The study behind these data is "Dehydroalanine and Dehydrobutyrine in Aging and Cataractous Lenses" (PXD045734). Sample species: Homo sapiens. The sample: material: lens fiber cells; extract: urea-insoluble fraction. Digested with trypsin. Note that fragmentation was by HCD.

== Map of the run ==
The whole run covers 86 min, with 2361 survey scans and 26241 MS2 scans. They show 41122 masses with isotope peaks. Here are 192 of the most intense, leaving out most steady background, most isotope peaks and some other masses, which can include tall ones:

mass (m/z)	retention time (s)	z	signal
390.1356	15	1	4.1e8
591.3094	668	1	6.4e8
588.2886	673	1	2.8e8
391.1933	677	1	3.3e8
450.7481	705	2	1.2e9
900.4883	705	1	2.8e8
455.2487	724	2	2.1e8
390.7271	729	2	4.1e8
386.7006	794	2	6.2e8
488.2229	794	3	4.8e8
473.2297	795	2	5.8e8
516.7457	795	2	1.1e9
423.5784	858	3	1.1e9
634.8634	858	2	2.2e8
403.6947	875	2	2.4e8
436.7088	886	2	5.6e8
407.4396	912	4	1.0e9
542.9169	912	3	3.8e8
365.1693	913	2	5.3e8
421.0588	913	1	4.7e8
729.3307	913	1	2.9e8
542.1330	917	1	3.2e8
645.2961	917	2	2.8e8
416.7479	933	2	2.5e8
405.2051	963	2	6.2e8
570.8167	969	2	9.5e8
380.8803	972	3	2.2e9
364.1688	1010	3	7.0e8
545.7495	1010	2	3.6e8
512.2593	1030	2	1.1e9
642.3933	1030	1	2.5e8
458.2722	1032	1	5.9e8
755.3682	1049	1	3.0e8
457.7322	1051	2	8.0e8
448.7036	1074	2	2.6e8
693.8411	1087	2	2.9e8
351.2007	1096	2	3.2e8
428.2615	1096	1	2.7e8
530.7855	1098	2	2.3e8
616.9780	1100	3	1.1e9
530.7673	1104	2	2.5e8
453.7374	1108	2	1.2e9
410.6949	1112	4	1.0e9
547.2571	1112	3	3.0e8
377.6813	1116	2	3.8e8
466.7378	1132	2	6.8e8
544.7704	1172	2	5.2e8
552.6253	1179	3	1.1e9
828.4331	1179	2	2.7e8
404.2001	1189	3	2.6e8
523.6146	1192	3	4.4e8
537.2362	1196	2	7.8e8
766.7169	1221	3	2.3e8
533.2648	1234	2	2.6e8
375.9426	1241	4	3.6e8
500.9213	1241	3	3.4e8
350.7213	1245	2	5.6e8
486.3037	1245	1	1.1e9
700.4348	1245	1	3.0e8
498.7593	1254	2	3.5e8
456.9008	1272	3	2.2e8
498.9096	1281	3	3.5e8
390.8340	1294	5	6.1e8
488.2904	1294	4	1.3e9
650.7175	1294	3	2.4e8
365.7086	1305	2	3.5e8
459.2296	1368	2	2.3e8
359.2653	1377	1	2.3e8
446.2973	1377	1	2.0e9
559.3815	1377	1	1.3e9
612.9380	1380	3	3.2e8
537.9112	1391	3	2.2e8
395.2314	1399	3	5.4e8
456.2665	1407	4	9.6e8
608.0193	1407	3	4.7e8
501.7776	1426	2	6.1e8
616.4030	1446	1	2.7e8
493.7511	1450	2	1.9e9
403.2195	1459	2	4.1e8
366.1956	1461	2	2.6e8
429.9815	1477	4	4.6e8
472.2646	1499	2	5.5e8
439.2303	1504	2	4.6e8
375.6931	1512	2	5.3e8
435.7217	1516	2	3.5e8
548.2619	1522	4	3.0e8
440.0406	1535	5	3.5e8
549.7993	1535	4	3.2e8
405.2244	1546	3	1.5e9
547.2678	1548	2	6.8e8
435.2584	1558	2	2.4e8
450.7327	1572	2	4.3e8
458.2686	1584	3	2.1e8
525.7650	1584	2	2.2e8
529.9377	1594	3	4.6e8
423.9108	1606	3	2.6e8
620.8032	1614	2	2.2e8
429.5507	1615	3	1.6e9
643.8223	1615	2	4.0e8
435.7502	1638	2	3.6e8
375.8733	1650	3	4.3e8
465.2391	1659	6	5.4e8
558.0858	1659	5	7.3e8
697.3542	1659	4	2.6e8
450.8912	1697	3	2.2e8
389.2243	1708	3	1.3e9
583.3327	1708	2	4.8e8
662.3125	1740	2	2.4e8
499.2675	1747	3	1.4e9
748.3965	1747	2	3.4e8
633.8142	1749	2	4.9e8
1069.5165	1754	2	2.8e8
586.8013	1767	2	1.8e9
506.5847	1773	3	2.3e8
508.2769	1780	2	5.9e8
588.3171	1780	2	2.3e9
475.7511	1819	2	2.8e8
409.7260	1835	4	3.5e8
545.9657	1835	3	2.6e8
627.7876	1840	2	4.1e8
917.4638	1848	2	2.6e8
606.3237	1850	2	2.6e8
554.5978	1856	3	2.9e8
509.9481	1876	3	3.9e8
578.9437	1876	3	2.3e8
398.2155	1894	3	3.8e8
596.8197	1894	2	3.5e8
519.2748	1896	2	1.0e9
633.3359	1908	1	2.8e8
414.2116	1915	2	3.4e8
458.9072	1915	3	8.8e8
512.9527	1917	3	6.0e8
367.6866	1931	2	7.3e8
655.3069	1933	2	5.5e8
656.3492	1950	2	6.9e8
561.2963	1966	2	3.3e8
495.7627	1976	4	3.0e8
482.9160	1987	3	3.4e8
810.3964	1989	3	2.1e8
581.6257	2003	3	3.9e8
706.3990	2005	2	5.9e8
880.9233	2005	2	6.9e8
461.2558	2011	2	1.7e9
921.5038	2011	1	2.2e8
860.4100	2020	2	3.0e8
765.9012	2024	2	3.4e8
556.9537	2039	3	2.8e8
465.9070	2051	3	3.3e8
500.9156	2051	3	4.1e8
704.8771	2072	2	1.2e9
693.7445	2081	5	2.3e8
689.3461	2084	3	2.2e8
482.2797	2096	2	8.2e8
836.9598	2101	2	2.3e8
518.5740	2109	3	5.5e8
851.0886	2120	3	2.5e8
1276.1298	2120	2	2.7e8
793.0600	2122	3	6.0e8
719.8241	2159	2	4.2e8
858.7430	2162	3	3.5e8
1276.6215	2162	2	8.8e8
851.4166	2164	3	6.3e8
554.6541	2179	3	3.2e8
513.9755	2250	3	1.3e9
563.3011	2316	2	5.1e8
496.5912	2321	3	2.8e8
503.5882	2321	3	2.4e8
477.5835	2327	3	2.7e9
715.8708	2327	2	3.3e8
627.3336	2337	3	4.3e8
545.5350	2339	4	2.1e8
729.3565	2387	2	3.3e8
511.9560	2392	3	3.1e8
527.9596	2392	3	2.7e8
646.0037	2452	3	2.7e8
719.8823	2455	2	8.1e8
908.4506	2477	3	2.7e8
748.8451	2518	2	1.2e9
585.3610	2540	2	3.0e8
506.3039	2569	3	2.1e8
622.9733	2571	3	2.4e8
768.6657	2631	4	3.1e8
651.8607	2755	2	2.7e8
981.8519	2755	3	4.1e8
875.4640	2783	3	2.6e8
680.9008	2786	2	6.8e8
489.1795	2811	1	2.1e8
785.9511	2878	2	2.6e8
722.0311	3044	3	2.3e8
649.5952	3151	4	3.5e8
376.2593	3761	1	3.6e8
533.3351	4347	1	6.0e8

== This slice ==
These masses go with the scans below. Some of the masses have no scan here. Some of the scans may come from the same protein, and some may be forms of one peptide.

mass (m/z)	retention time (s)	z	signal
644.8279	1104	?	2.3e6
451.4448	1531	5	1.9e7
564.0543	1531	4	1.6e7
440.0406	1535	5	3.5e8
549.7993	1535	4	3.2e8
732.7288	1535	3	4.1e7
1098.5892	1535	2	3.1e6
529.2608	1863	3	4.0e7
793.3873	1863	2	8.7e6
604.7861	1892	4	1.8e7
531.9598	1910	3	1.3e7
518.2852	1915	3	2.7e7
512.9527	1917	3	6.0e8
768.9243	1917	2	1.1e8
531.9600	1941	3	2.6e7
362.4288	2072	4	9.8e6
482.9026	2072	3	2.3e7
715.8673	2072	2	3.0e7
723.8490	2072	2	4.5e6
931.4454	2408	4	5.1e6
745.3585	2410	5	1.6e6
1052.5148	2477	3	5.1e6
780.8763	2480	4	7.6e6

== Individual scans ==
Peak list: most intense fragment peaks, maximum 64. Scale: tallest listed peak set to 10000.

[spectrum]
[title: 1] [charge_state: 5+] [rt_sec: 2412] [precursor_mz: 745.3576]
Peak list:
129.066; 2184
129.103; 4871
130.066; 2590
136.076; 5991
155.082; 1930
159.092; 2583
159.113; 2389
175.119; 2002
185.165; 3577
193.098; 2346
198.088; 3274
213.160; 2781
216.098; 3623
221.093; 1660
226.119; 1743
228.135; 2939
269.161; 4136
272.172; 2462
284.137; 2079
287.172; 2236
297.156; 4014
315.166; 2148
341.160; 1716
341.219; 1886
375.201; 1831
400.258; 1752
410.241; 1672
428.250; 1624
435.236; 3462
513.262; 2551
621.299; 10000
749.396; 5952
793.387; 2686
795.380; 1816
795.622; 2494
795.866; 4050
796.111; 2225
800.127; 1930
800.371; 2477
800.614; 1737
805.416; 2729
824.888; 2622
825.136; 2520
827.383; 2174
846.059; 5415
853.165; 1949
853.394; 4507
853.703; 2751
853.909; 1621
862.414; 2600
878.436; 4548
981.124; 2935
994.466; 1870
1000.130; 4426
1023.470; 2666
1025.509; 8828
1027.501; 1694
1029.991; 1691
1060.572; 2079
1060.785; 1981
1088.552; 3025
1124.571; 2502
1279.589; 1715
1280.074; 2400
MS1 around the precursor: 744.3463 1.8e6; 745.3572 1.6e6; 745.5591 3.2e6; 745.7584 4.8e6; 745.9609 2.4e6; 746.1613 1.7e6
Assignments:
129.07  b2
136.08  immonium Y
155.08  internal GP
159.09  immonium W
175.12  y1
185.17  internal VL-CO
193.10  internal GY-CO
198.09  b3-H2O
213.16  internal VL
216.10  b3
221.09  internal GY
226.12  internal AGP
228.14  internal VQ
272.17  y2
287.17  a4
297.16  b4-H2O
315.17  b4
341.16  internal GPW
341.22  internal LVQ
375.20  y6++
400.26  a5
410.24  b5-H2O
428.25  b5
435.24  y3
513.26  y8++
621.30  y5
749.40  y6
793.39  y13++
853.39  y21+++
878.44  y7
994.47  y16++
1023.47  y26+++
1025.51  y8
1029.99  y17++
1124.57  y9
1279.59  y21++
Possible sequences:
  AGSVLVQAGPWVGYEQANC[Carbamidomethyl]KGEQFVFEKGEYPR with a sodium ion in place of a proton (+21.982 Da); the site is not settled (prob. 0.90)
Source protein: Beta-crystallin B2 (CRYBB2, P43320)

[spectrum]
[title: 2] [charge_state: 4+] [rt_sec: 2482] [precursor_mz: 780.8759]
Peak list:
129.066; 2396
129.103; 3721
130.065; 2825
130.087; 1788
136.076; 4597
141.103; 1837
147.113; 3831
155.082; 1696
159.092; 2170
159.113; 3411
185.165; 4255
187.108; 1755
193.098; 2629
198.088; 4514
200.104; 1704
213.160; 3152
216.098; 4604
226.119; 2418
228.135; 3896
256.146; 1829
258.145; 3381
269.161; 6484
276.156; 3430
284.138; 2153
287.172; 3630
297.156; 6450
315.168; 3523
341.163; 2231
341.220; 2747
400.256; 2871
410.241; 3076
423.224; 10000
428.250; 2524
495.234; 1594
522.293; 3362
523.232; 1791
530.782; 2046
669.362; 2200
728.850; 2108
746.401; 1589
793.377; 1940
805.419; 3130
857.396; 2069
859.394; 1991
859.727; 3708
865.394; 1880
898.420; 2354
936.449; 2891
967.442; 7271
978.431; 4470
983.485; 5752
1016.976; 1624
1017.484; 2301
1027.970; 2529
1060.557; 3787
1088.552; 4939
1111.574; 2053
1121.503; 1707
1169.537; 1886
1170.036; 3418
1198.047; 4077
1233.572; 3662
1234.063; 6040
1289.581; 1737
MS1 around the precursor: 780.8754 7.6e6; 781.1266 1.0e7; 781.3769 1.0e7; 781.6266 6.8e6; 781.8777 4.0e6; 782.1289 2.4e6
Assignments: no ion series assigned
Possible sequences: no reliable match

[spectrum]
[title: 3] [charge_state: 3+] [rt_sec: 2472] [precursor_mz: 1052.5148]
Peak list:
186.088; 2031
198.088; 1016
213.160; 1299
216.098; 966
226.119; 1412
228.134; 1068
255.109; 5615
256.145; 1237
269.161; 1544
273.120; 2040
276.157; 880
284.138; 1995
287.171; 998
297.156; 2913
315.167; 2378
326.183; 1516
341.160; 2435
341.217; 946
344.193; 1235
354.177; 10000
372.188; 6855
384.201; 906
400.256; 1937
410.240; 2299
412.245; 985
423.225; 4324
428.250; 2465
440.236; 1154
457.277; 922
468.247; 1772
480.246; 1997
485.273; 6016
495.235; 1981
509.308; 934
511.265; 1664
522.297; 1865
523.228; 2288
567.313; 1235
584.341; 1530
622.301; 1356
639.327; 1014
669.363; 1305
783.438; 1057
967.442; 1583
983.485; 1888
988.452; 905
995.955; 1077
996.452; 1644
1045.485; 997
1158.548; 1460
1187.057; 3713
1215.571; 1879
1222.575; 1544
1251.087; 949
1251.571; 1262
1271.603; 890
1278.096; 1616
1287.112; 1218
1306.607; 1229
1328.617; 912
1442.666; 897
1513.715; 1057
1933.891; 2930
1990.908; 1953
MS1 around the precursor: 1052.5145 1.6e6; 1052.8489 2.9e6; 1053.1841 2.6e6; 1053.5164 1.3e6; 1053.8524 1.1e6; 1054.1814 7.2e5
Assignments: no ion series assigned
Possible sequences: no peptide assigned

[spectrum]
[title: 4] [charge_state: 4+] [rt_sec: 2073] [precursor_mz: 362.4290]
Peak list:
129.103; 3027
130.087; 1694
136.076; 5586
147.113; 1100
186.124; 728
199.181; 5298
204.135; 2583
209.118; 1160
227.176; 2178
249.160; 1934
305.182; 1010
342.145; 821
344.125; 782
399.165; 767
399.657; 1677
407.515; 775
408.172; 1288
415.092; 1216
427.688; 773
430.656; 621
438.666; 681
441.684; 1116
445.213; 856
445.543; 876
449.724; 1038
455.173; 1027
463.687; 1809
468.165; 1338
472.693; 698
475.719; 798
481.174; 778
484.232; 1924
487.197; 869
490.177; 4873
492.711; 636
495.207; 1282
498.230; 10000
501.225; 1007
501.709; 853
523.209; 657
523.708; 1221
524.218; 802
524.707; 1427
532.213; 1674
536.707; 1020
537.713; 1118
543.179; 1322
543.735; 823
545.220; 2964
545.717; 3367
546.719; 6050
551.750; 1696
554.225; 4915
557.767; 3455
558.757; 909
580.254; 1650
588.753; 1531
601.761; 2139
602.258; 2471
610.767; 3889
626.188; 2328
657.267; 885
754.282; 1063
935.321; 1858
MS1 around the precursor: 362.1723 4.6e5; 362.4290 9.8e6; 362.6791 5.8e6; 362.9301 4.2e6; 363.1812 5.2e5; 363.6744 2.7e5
Assignments:
129.10  y1-H2O
130.09  y1-NH3
136.08  immonium Y
147.11  y1
186.12  y2-H2O
199.18  a2
204.14  y2
227.18  b2
305.18  y3
463.69  y8-H2O++
472.69  y8++
545.22  y9-H2O++
545.72  y9-NH3++
554.23  y9++
601.76  y10-H2O++
602.26  y10-NH3++
610.77  y10++
Possible sequences:
  IILYENPNFTGK + a calcium ion in place of two protons (+37.947 Da) (site open) (prob. 0.90)
Source protein: Beta-crystallin B2 (CRYBB2, P43320)

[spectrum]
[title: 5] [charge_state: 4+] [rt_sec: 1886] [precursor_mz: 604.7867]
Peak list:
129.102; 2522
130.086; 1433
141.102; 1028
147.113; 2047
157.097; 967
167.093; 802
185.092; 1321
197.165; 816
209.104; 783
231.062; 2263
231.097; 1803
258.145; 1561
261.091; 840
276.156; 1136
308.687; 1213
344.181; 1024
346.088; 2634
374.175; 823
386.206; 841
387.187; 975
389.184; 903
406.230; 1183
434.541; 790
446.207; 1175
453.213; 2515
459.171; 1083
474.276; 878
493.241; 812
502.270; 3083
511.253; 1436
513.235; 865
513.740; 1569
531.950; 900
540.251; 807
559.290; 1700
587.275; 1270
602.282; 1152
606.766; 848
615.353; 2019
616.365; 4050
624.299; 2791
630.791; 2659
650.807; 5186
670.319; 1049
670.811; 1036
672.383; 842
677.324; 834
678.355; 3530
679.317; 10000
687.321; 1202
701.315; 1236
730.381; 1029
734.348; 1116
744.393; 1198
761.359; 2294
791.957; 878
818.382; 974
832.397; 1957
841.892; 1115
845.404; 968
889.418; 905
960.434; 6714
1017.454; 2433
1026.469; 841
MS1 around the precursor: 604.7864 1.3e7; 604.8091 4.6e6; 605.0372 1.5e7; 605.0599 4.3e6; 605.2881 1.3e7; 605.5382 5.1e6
Assignments:
129.10  y1-H2O
130.09  y1-NH3
147.11  y1
157.10  internal PS-CO
185.09  internal PS
209.10  internal AH
231.06  internal DD
258.15  y2-H2O
261.09  internal ME
276.16  y2
346.09  internal DDD
374.18  internal MEI
386.21  y3-H2O
387.19  y3-NH3
389.18  b3
453.21  y11+++
459.17  internal IDDD
474.28  a4
502.27  b4
513.74  y8++
587.28  y9++
615.35  b5
624.30  y5
630.79  y10++
670.32  y11-H2O++
670.81  y11-NH3++
679.32  y11++
687.32  b12-NH3++
730.38  b6
761.36  y6
832.40  y7
845.40  b7
960.43  b8
1026.47  y8
Possible sequences:
  KMEIIDDDVPSFH[Carbamidomethyl]AHGYQEK (prob. 0.60)
  KMEIIDDDVPSFHAH[Carbamidomethyl]GYQEK (prob. 0.15)
Source protein: Beta-crystallin B2 (CRYBB2, P43320), if the peptide is right

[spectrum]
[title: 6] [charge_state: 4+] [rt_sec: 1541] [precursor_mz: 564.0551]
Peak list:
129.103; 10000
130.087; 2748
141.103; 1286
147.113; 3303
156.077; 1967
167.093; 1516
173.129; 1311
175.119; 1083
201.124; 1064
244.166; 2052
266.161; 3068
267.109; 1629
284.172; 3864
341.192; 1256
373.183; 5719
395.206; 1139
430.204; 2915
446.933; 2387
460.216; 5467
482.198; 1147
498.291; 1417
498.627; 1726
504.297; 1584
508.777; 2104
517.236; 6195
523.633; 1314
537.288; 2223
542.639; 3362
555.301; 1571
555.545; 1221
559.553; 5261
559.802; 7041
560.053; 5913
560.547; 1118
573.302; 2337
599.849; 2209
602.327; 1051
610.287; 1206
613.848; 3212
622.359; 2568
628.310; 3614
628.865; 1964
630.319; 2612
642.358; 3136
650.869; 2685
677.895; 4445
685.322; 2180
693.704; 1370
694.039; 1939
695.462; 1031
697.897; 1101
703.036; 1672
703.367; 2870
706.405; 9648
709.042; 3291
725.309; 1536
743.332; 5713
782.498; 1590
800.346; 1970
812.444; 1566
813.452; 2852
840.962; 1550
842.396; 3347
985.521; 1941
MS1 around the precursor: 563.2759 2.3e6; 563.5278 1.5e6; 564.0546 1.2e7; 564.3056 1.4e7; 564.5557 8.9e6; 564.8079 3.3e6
Assignments:
129.10  y1-H2O
130.09  y1-NH3
147.11  y1
173.13  internal SL-CO
201.12  internal SL
266.16  y2-H2O
267.11  internal EH
284.17  y2
395.21  y3-H2O
430.20  b3
482.20  internal SQEH
504.30  b13+++
517.24  b4
537.29  b9++
542.64  b14+++
559.55  precursor-H2O++++
559.80  precursor-NH3++++
560.05  precursor-NH3++++ isotope
602.33  a5
628.31  y5
630.32  b5
642.36  b11++
697.90  b12-NH3++
703.04  b18+++
703.37  b18+++ isotope
706.41  b12++
743.33  y6
812.44  y14++
813.45  b14++
842.40  y7
985.52  b17++
Possible sequences:
  [Carbamidomethyl]-RTDSLSSLRPIKVDSQEHK (prob. 0.60)
  RTD[Carbamidomethyl]SLSSLRPIKVDSQEHK (prob. 0.05)
  RTDSLSSLRPIK[Carbamidomethyl]VDSQEHK (prob. 0.05)
Source protein: Beta-crystallin B2 (CRYBB2, P43320), if the peptide is right

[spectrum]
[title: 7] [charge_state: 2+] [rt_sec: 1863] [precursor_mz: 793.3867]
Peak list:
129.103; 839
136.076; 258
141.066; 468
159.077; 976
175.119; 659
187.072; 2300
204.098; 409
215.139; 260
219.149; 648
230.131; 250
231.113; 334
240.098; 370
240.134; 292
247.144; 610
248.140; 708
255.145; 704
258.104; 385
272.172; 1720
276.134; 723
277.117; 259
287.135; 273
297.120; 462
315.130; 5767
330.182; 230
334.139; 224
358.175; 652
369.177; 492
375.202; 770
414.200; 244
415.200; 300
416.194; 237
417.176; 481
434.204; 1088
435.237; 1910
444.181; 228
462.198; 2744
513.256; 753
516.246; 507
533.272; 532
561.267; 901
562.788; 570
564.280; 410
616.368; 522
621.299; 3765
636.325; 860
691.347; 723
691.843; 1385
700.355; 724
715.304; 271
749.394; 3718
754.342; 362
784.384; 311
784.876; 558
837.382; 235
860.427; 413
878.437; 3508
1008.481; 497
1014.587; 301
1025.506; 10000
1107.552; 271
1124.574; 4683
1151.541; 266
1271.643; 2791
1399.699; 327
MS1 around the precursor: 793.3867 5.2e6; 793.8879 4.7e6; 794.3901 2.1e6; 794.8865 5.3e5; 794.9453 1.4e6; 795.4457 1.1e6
Against scan 1, the neutral mass is about 2136.99 Da lighter. Recurring here: scan 1's y3, y5, y6, y6++, y7, y8, y8++ and y9.
Assignments:
136.08  immonium Y
159.08  a2
175.12  y1
187.07  b2
219.15  internal FV-CO
247.14  internal FV
248.14  internal QF-CO
255.15  y2-NH3
272.17  y2
276.13  internal QF
277.12  internal FE
287.14  a3
297.12  b3-H2O
315.13  b3
375.20  y6++
434.20  a4
435.24  y3
462.20  b4
513.26  y8++
533.27  a5
561.27  b5
562.79  y9++
564.28  y4
621.30  y5
636.33  y10++
691.35  y11-H2O++
691.84  y11-NH3++
700.36  y11++
749.39  y6
784.38  precursor-H2O++
784.88  precursor-NH3++
837.38  b7
860.43  y7-H2O
878.44  y7
1008.48  y8-NH3
1025.51  y8
1107.55  y9-NH3
1124.57  y9
1151.54  b10
1271.64  y10
1399.70  y11
Possible sequences:
  GEQFVFEKGEYPR (prob. 0.99)
Source protein: Beta-crystallin B2 (CRYBB2, P43320)

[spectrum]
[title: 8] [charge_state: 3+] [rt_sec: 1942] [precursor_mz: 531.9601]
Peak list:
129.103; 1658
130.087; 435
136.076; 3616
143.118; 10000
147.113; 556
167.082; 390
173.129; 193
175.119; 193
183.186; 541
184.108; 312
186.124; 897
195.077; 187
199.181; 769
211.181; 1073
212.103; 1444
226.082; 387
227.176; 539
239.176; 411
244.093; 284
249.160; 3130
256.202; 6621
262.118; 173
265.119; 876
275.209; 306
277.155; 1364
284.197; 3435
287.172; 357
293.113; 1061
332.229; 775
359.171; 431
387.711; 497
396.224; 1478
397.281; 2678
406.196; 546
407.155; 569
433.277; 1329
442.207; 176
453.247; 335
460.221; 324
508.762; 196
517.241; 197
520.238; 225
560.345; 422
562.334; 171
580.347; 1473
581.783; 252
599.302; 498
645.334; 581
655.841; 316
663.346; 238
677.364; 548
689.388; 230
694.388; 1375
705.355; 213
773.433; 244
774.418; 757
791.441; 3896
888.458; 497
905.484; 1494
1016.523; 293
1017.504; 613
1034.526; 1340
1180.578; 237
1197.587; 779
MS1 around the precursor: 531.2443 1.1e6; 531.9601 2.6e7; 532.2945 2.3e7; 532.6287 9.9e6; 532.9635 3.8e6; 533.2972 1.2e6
Assignments:
129.10  y1-H2O
130.09  y1-NH3
136.08  immonium Y
143.12  a1
147.11  y1
184.11  internal NP-CO
186.12  internal GK
199.18  internal IL-CO
212.10  internal NP
226.08  internal EN-H2O
227.18  internal IL
244.09  internal EN
249.16  internal LY-CO
256.20  a2
262.12  internal NF
265.12  internal YE-CO
275.21  y2
277.16  internal LY
284.20  b2
287.17  internal TGK
293.11  internal YE
332.23  y3
359.17  internal PNF
387.71  y7-NH3++
396.22  y7++
397.28  b3
406.20  internal LYE
407.16  internal YEN
433.28  y4
453.25  y8++
460.22  internal PNFT
508.76  y9-H2O++
517.24  internal PNFTG
520.24  internal LYEN
560.35  b4
562.33  y5-H2O
580.35  y5
599.30  y10++
645.33  internal PNFTGK
655.84  y11++
677.36  y6-NH3
689.39  b5
694.39  y6
773.43  y7-H2O
774.42  y7-NH3
791.44  y7
888.46  y8-NH3
905.48  y8
1016.52  y9-H2O
1017.50  y9-NH3
1034.53  y9
1197.59  y10
Possible sequences:
  [Carbamidomethyl]-IILYENPNFTGKK (prob. 0.75)
Source protein: Beta-crystallin B2 (CRYBB2, P43320), if the peptide is right

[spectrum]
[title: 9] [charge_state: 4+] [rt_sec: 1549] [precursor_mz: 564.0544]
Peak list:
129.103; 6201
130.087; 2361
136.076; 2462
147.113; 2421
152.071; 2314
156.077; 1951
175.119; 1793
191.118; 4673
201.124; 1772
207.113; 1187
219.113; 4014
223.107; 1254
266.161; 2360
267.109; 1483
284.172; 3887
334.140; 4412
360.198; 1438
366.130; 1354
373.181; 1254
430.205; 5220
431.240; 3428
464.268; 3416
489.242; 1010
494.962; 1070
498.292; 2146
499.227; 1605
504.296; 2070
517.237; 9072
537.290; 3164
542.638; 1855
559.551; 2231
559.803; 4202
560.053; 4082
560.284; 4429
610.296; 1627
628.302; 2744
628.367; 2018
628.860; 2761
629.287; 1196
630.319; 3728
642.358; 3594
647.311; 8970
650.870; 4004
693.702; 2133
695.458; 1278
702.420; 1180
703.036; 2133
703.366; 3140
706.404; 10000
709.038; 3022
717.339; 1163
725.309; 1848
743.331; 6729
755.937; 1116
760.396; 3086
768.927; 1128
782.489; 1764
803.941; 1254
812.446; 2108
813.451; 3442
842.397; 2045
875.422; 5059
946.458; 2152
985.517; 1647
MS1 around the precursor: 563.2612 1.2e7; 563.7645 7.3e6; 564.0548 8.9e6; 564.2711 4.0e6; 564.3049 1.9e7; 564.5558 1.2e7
Assignments:
129.10  y1-H2O
130.09  y1-NH3
147.11  y1
201.12  internal SL
207.11  y3++
266.16  y2-H2O
267.11  internal EH
284.17  y2
430.21  b3
489.24  a4
499.23  b4-H2O
504.30  b13+++
517.24  b4
537.29  b9++
542.64  b14+++
559.55  precursor-H2O++++
559.80  precursor-NH3++++
560.05  precursor-NH3++++ isotope
610.30  y5-H2O
628.30  y5
630.32  b5
642.36  b11++
703.04  b18+++
703.37  b18+++ isotope
706.40  b12++
743.33  y6
755.94  b13++
768.93  y13++
812.45  y14++
813.45  b14++
842.40  y7
985.52  b17++
Possible sequences:
  [Carbamidomethyl]-RTDSLSSLRPIKVDSQEHK (prob. 0.60)
  RTD[Carbamidomethyl]SLSSLRPIKVDSQEHK (prob. 0.05)
Source protein: Beta-crystallin B2 (CRYBB2, P43320), if the peptide is right

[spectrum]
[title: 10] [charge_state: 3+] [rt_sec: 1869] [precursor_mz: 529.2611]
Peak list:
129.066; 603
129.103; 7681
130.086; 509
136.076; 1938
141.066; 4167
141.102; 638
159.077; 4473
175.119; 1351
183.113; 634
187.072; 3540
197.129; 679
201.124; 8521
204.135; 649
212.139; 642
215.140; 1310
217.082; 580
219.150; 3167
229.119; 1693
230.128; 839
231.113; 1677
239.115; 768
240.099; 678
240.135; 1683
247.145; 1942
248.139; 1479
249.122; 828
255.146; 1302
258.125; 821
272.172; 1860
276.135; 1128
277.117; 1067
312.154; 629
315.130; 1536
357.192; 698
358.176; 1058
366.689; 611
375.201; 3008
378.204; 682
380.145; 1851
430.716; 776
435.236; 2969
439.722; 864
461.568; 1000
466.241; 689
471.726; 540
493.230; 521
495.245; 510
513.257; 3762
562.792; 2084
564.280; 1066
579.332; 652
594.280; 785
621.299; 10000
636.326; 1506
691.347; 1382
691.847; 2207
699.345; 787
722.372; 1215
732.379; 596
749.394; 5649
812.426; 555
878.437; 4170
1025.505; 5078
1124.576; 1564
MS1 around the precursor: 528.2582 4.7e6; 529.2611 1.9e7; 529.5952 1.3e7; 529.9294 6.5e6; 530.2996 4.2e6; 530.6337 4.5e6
Same neutral mass as scan 7, at another charge and at about the same time. Shared peaks include that scan's y6, y6++, y7, y8, y8++, y9, y9++ and y10++.
Assignments:
136.08  immonium Y
159.08  a2
175.12  y1
187.07  b2
219.15  internal FV-CO
247.15  internal FV
248.14  internal QF-CO
249.12  internal FE-CO
255.15  y2-NH3
272.17  y2
276.14  internal QF
277.12  internal FE
315.13  b3
366.69  y6-NH3++
375.20  y6++
430.72  y7-H2O++
435.24  y3
439.72  y7++
513.26  y8++
562.79  y9++
564.28  y4
621.30  y5
636.33  y10++
691.35  y11-H2O++
691.85  y11-NH3++
749.39  y6
878.44  y7
1025.51  y8
1124.58  y9
Possible sequences:
  GEQFVFEKGEYPR (prob. 0.99)
Source protein: Beta-crystallin B2 (CRYBB2, P43320)

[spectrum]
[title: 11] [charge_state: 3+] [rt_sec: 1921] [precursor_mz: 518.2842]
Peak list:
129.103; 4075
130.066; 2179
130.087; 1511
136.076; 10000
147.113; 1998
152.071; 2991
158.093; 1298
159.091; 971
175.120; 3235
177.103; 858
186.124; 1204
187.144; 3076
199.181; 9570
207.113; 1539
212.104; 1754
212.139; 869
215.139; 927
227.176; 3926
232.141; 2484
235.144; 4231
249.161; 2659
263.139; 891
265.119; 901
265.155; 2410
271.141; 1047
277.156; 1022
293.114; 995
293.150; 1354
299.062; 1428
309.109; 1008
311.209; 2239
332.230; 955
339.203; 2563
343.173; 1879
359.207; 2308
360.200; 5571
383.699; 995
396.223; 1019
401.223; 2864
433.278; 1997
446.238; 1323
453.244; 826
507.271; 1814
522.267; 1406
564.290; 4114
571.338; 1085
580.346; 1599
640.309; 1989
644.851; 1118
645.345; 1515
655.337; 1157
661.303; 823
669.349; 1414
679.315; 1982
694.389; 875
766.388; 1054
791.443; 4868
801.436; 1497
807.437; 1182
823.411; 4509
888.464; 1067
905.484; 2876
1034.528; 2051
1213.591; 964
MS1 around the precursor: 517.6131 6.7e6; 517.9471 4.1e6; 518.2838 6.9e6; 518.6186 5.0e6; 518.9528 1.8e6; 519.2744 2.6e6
Assignments: no ion series assigned
Possible sequences: not identified

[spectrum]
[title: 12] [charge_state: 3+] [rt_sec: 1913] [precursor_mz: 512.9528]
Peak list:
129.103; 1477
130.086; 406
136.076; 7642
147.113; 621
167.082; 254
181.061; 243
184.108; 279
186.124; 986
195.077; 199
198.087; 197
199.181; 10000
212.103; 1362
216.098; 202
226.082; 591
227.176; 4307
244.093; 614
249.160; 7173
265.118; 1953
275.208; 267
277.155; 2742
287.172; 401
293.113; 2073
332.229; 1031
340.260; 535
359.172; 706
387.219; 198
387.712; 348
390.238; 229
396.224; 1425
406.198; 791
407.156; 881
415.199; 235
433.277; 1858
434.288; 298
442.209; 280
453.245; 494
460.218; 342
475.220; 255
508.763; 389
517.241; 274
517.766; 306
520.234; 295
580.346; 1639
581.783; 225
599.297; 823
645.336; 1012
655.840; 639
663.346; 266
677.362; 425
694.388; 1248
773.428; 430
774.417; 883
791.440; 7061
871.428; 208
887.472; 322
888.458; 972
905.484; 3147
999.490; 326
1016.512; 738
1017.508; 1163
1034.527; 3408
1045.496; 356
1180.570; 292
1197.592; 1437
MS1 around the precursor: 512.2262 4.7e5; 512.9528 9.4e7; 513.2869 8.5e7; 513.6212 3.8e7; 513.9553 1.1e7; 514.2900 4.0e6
Compared with scan 4, the neutral mass is about 90.15 Da heavier. Shared peaks include scan 4's b2 and y1. Shifted by that mass, divided by the ion's charge: that scan's y8++ to 517.77 (y9++ here), y9++ to 599.30 (y10++ here), y10++ to 655.84 (y11++ here).
Assignments:
129.10  y1-H2O
130.09  y1-NH3
136.08  immonium Y
147.11  y1
184.11  internal NP-CO
186.12  internal GK
199.18  a2
212.10  internal NP
216.10  internal EN-CO
226.08  internal EN-H2O
227.18  b2
244.09  internal EN
249.16  internal LY-CO
265.12  internal YE-CO
275.21  y2
277.16  internal LY
287.17  internal TGK
293.11  internal YE
332.23  y3
340.26  b3
359.17  internal PNF
387.22  y7-H2O++
387.71  y7-NH3++
390.24  internal ILY
396.22  y7++
406.20  internal LYE
407.16  internal YEN
433.28  y4
453.25  y8++
460.22  internal PNFT
508.76  y9-H2O++
517.24  internal PNFTG
517.77  y9++
580.35  y5
599.30  y10++
645.34  internal PNFTGK
655.84  y11++
677.36  y6-NH3
694.39  y6
773.43  y7-H2O
774.42  y7-NH3
791.44  y7
887.47  y8-H2O
888.46  y8-NH3
905.48  y8
1016.51  y9-H2O
1017.51  y9-NH3
1034.53  y9
1180.57  y10-NH3
1197.59  y10
Possible sequences:
  IILYENPNFTGKK (prob. 0.99)
Source protein: Beta-crystallin B2 (CRYBB2, P43320)

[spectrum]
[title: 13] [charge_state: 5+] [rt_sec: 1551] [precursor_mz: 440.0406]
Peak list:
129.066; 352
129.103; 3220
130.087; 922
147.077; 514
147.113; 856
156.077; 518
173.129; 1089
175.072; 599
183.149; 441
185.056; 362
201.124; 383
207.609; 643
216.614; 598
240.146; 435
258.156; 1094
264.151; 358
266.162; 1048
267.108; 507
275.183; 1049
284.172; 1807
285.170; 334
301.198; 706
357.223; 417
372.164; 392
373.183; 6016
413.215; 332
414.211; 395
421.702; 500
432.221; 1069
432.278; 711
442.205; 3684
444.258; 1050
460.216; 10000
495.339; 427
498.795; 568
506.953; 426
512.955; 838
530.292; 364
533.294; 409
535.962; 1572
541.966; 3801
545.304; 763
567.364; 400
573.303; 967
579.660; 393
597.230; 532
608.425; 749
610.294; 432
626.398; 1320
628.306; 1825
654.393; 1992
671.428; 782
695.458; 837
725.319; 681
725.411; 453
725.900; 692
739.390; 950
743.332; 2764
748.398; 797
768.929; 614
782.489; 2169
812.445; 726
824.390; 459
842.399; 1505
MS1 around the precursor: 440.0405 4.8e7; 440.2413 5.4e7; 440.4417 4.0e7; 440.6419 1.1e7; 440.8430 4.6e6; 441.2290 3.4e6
Assignments:
129.10  y1-H2O
130.09  y1-NH3
147.08  internal SS-CO
147.11  y1
173.13  internal SL-CO
175.07  internal SS
201.12  internal SL
240.15  b2-H2O
258.16  b2
266.16  y2-H2O
267.11  internal EH
284.17  y2
357.22  internal SLR
373.18  b3
413.22  y3
421.70  y7++
432.22  a4
442.21  b4-H2O
444.26  internal SSLR
460.22  b4
495.34  internal RPIK
512.96  y13+++
533.29  y9-H2O++
541.97  y14+++
545.30  a5
573.30  b5
579.66  y15+++
610.29  y5-H2O
628.31  y5
725.32  y6-H2O
725.41  y12++
743.33  y6
768.93  y13++
812.45  y14++
824.39  y7-H2O
842.40  y7
Possible sequences:
  RTDSLSSLRPIKVDSQEHK (prob. 0.99)
Source protein: Beta-crystallin B2 (CRYBB2, P43320)

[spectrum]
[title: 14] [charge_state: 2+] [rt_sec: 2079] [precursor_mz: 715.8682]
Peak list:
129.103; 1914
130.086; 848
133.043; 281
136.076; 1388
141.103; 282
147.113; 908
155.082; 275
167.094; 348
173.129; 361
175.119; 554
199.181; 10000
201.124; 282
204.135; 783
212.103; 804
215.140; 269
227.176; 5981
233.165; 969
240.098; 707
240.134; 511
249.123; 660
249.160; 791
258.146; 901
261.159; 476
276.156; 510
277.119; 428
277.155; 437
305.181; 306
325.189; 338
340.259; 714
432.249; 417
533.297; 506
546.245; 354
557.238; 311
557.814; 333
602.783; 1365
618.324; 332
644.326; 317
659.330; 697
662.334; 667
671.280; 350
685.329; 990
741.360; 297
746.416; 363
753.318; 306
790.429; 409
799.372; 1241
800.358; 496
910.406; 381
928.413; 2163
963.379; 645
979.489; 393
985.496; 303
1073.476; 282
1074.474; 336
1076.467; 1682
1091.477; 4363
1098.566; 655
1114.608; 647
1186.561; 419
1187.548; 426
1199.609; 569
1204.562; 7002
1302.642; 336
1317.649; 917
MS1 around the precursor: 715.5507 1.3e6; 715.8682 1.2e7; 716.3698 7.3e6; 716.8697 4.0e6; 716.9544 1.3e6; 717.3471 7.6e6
Assignments: no ion series assigned
Possible sequences: unidentified

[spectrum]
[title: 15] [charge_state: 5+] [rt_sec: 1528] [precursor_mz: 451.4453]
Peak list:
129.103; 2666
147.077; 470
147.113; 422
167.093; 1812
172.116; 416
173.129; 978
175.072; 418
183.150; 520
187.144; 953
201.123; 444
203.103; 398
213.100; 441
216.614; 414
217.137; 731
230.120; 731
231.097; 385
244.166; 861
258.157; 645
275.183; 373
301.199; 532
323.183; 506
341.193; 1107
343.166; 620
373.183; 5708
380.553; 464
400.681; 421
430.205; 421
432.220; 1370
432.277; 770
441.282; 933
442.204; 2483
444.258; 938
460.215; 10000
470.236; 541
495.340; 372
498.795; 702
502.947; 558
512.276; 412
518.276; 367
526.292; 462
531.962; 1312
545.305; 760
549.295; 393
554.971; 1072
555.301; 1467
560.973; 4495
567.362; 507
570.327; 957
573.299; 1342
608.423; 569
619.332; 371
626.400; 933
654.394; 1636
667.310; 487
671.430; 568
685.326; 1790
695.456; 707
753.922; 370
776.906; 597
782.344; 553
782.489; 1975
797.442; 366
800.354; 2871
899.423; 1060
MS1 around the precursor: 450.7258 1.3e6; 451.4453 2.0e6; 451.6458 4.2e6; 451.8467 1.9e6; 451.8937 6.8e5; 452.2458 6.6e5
Compared with scan 13, the neutral mass is about 57.02 Da heavier. Recurring here: that scan's b2, b3, b4, b5 and y1. Moved by the same mass: scan 13's y2 to 341.19, y3 to 470.24, y5 to 685.33, y6 to 800.35, y7 to 899.42.
Assignments:
129.10  y1-H2O
147.08  internal SS-CO
147.11  y1
173.13  internal SL-CO
175.07  internal SS
201.12  internal SL
258.16  b2
323.18  y2-H2O
341.19  y2
343.17  y5++
373.18  b3
400.68  y6++
432.22  a4
442.20  b4-H2O
444.26  internal SSLR
460.22  b4
470.24  y3
495.34  internal RPIK
502.95  y12+++
531.96  y13+++
545.31  a5
560.97  y14+++
573.30  b5
619.33  y10++
667.31  y5-H2O
685.33  y5
753.92  y12++
782.34  y6-H2O
797.44  y13++
800.35  y6
899.42  y7
Possible sequences:
  RTDSLSSLRPIKVDSQEH[Carbamidomethyl]K (prob. 0.75)
Source protein: Beta-crystallin B2 (CRYBB2, P43320), if the peptide is right

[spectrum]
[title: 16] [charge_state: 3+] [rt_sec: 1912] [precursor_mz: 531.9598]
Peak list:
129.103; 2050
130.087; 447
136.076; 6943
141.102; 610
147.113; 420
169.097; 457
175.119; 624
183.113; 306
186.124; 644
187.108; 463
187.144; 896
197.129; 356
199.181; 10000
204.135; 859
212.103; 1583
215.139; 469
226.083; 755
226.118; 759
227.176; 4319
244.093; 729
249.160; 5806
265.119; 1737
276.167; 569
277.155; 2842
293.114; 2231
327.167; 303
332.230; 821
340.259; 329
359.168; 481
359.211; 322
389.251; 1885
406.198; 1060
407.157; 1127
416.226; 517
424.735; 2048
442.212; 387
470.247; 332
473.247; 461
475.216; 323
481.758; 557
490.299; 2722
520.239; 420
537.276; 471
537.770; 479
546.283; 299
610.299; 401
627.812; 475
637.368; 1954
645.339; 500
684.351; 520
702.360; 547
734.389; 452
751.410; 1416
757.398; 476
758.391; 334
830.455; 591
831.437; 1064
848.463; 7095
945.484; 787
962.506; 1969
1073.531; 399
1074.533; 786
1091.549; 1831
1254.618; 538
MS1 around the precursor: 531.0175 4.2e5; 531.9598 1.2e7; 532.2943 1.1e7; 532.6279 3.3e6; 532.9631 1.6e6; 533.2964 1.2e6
Relative to scan 12, the neutral mass is about 57.02 Da heavier. The peaks in common include that scan's b2, b3 and y1. Moved by the same mass: scan 12's y2 to 332.23, y3 to 389.25, y4 to 490.30, y5 to 637.37, y6 to 751.41.
Assignments:
129.10  y1-H2O
130.09  y1-NH3
136.08  immonium Y
147.11  y1
199.18  a2
212.10  internal NP
226.08  internal EN-H2O
227.18  b2
244.09  internal EN
249.16  internal LY-CO
265.12  internal YE-CO
277.16  internal LY
293.11  internal YE
332.23  y2
340.26  b3
389.25  y3
406.20  internal LYE
407.16  internal YEN
416.23  y7-NH3++
424.74  y7++
473.25  y8-NH3++
481.76  y8++
490.30  y4
520.24  internal LYEN
537.28  y9-H2O++
537.77  y9-NH3++
546.28  y9++
627.81  y10++
637.37  y5
684.35  y11++
702.36  internal PNFTGK[Carbamidomethyl]
734.39  y6-NH3
751.41  y6
830.46  y7-H2O
831.44  y7-NH3
848.46  y7
945.48  y8-NH3
962.51  y8
1073.53  y9-H2O
1074.53  y9-NH3
1091.55  y9
1254.62  y10
Possible sequences:
  IILYENPNFTGK[Carbamidomethyl]K (prob. 0.70)
  IILYENPNFTGKK[Carbamidomethyl] (prob. 0.05)
Source protein: Beta-crystallin B2 (CRYBB2, P43320), if the peptide is right

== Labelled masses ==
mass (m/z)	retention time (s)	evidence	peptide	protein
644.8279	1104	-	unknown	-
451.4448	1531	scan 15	RTDSLSSLRPIKVDSQEH[Carbamidomethyl]K (uncertain)	CRYBB2, if the peptide is right
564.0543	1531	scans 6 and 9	[Carbamidomethyl]-RTDSLSSLRPIKVDSQEHK (uncertain)	CRYBB2, if the peptide is right
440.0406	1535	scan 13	RTDSLSSLRPIKVDSQEHK	CRYBB2
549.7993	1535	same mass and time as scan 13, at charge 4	RTDSLSSLRPIKVDSQEHK	CRYBB2
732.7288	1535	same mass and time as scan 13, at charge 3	RTDSLSSLRPIKVDSQEHK	CRYBB2
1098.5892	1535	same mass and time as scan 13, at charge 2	RTDSLSSLRPIKVDSQEHK	CRYBB2
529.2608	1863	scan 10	GEQFVFEKGEYPR	CRYBB2
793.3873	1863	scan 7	GEQFVFEKGEYPR	CRYBB2
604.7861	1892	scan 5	KMEIIDDDVPSFH[Carbamidomethyl]AHGYQEK (uncertain)	CRYBB2, if the peptide is right
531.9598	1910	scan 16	IILYENPNFTGK[Carbamidomethyl]K (uncertain)	CRYBB2, if the peptide is right
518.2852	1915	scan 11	unknown	-
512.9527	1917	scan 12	IILYENPNFTGKK	CRYBB2
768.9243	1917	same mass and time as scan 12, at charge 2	IILYENPNFTGKK	CRYBB2
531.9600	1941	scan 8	[Carbamidomethyl]-IILYENPNFTGKK (uncertain)	CRYBB2, if the peptide is right
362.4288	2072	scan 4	IILYENPNFTGK with a calcium ion in place of two protons (+37.947 Da) (unlocalised)	CRYBB2
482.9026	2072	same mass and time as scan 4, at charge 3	IILYENPNFTGK and a calcium ion in place of two protons (+37.947 Da), position not fixed by the fragments	CRYBB2
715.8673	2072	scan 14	unknown	-
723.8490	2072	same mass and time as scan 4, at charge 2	IILYENPNFTGK, carrying a calcium ion in place of two protons (+37.947 Da) at an undetermined site	CRYBB2
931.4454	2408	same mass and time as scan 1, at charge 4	AGSVLVQAGPWVGYEQANC[Carbamidomethyl]KGEQFVFEKGEYPR and a sodium ion in place of a proton (+21.982 Da), position not fixed by the fragments	CRYBB2
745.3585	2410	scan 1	AGSVLVQAGPWVGYEQANC[Carbamidomethyl]KGEQFVFEKGEYPR and a sodium ion in place of a proton (+21.982 Da), position not fixed by the fragments	CRYBB2
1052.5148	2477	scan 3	unknown	-
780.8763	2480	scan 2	unknown	-

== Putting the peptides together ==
- Scans 1, 4, 7, 10, 12 and 13: 5 peptides of Beta-crystallin B2 (CRYBB2, P43320). These scans cover residues 49-81 and 90-121 of its 205 residues. Scans 5, 6, 8, 9, 15 and 16 may belong here too.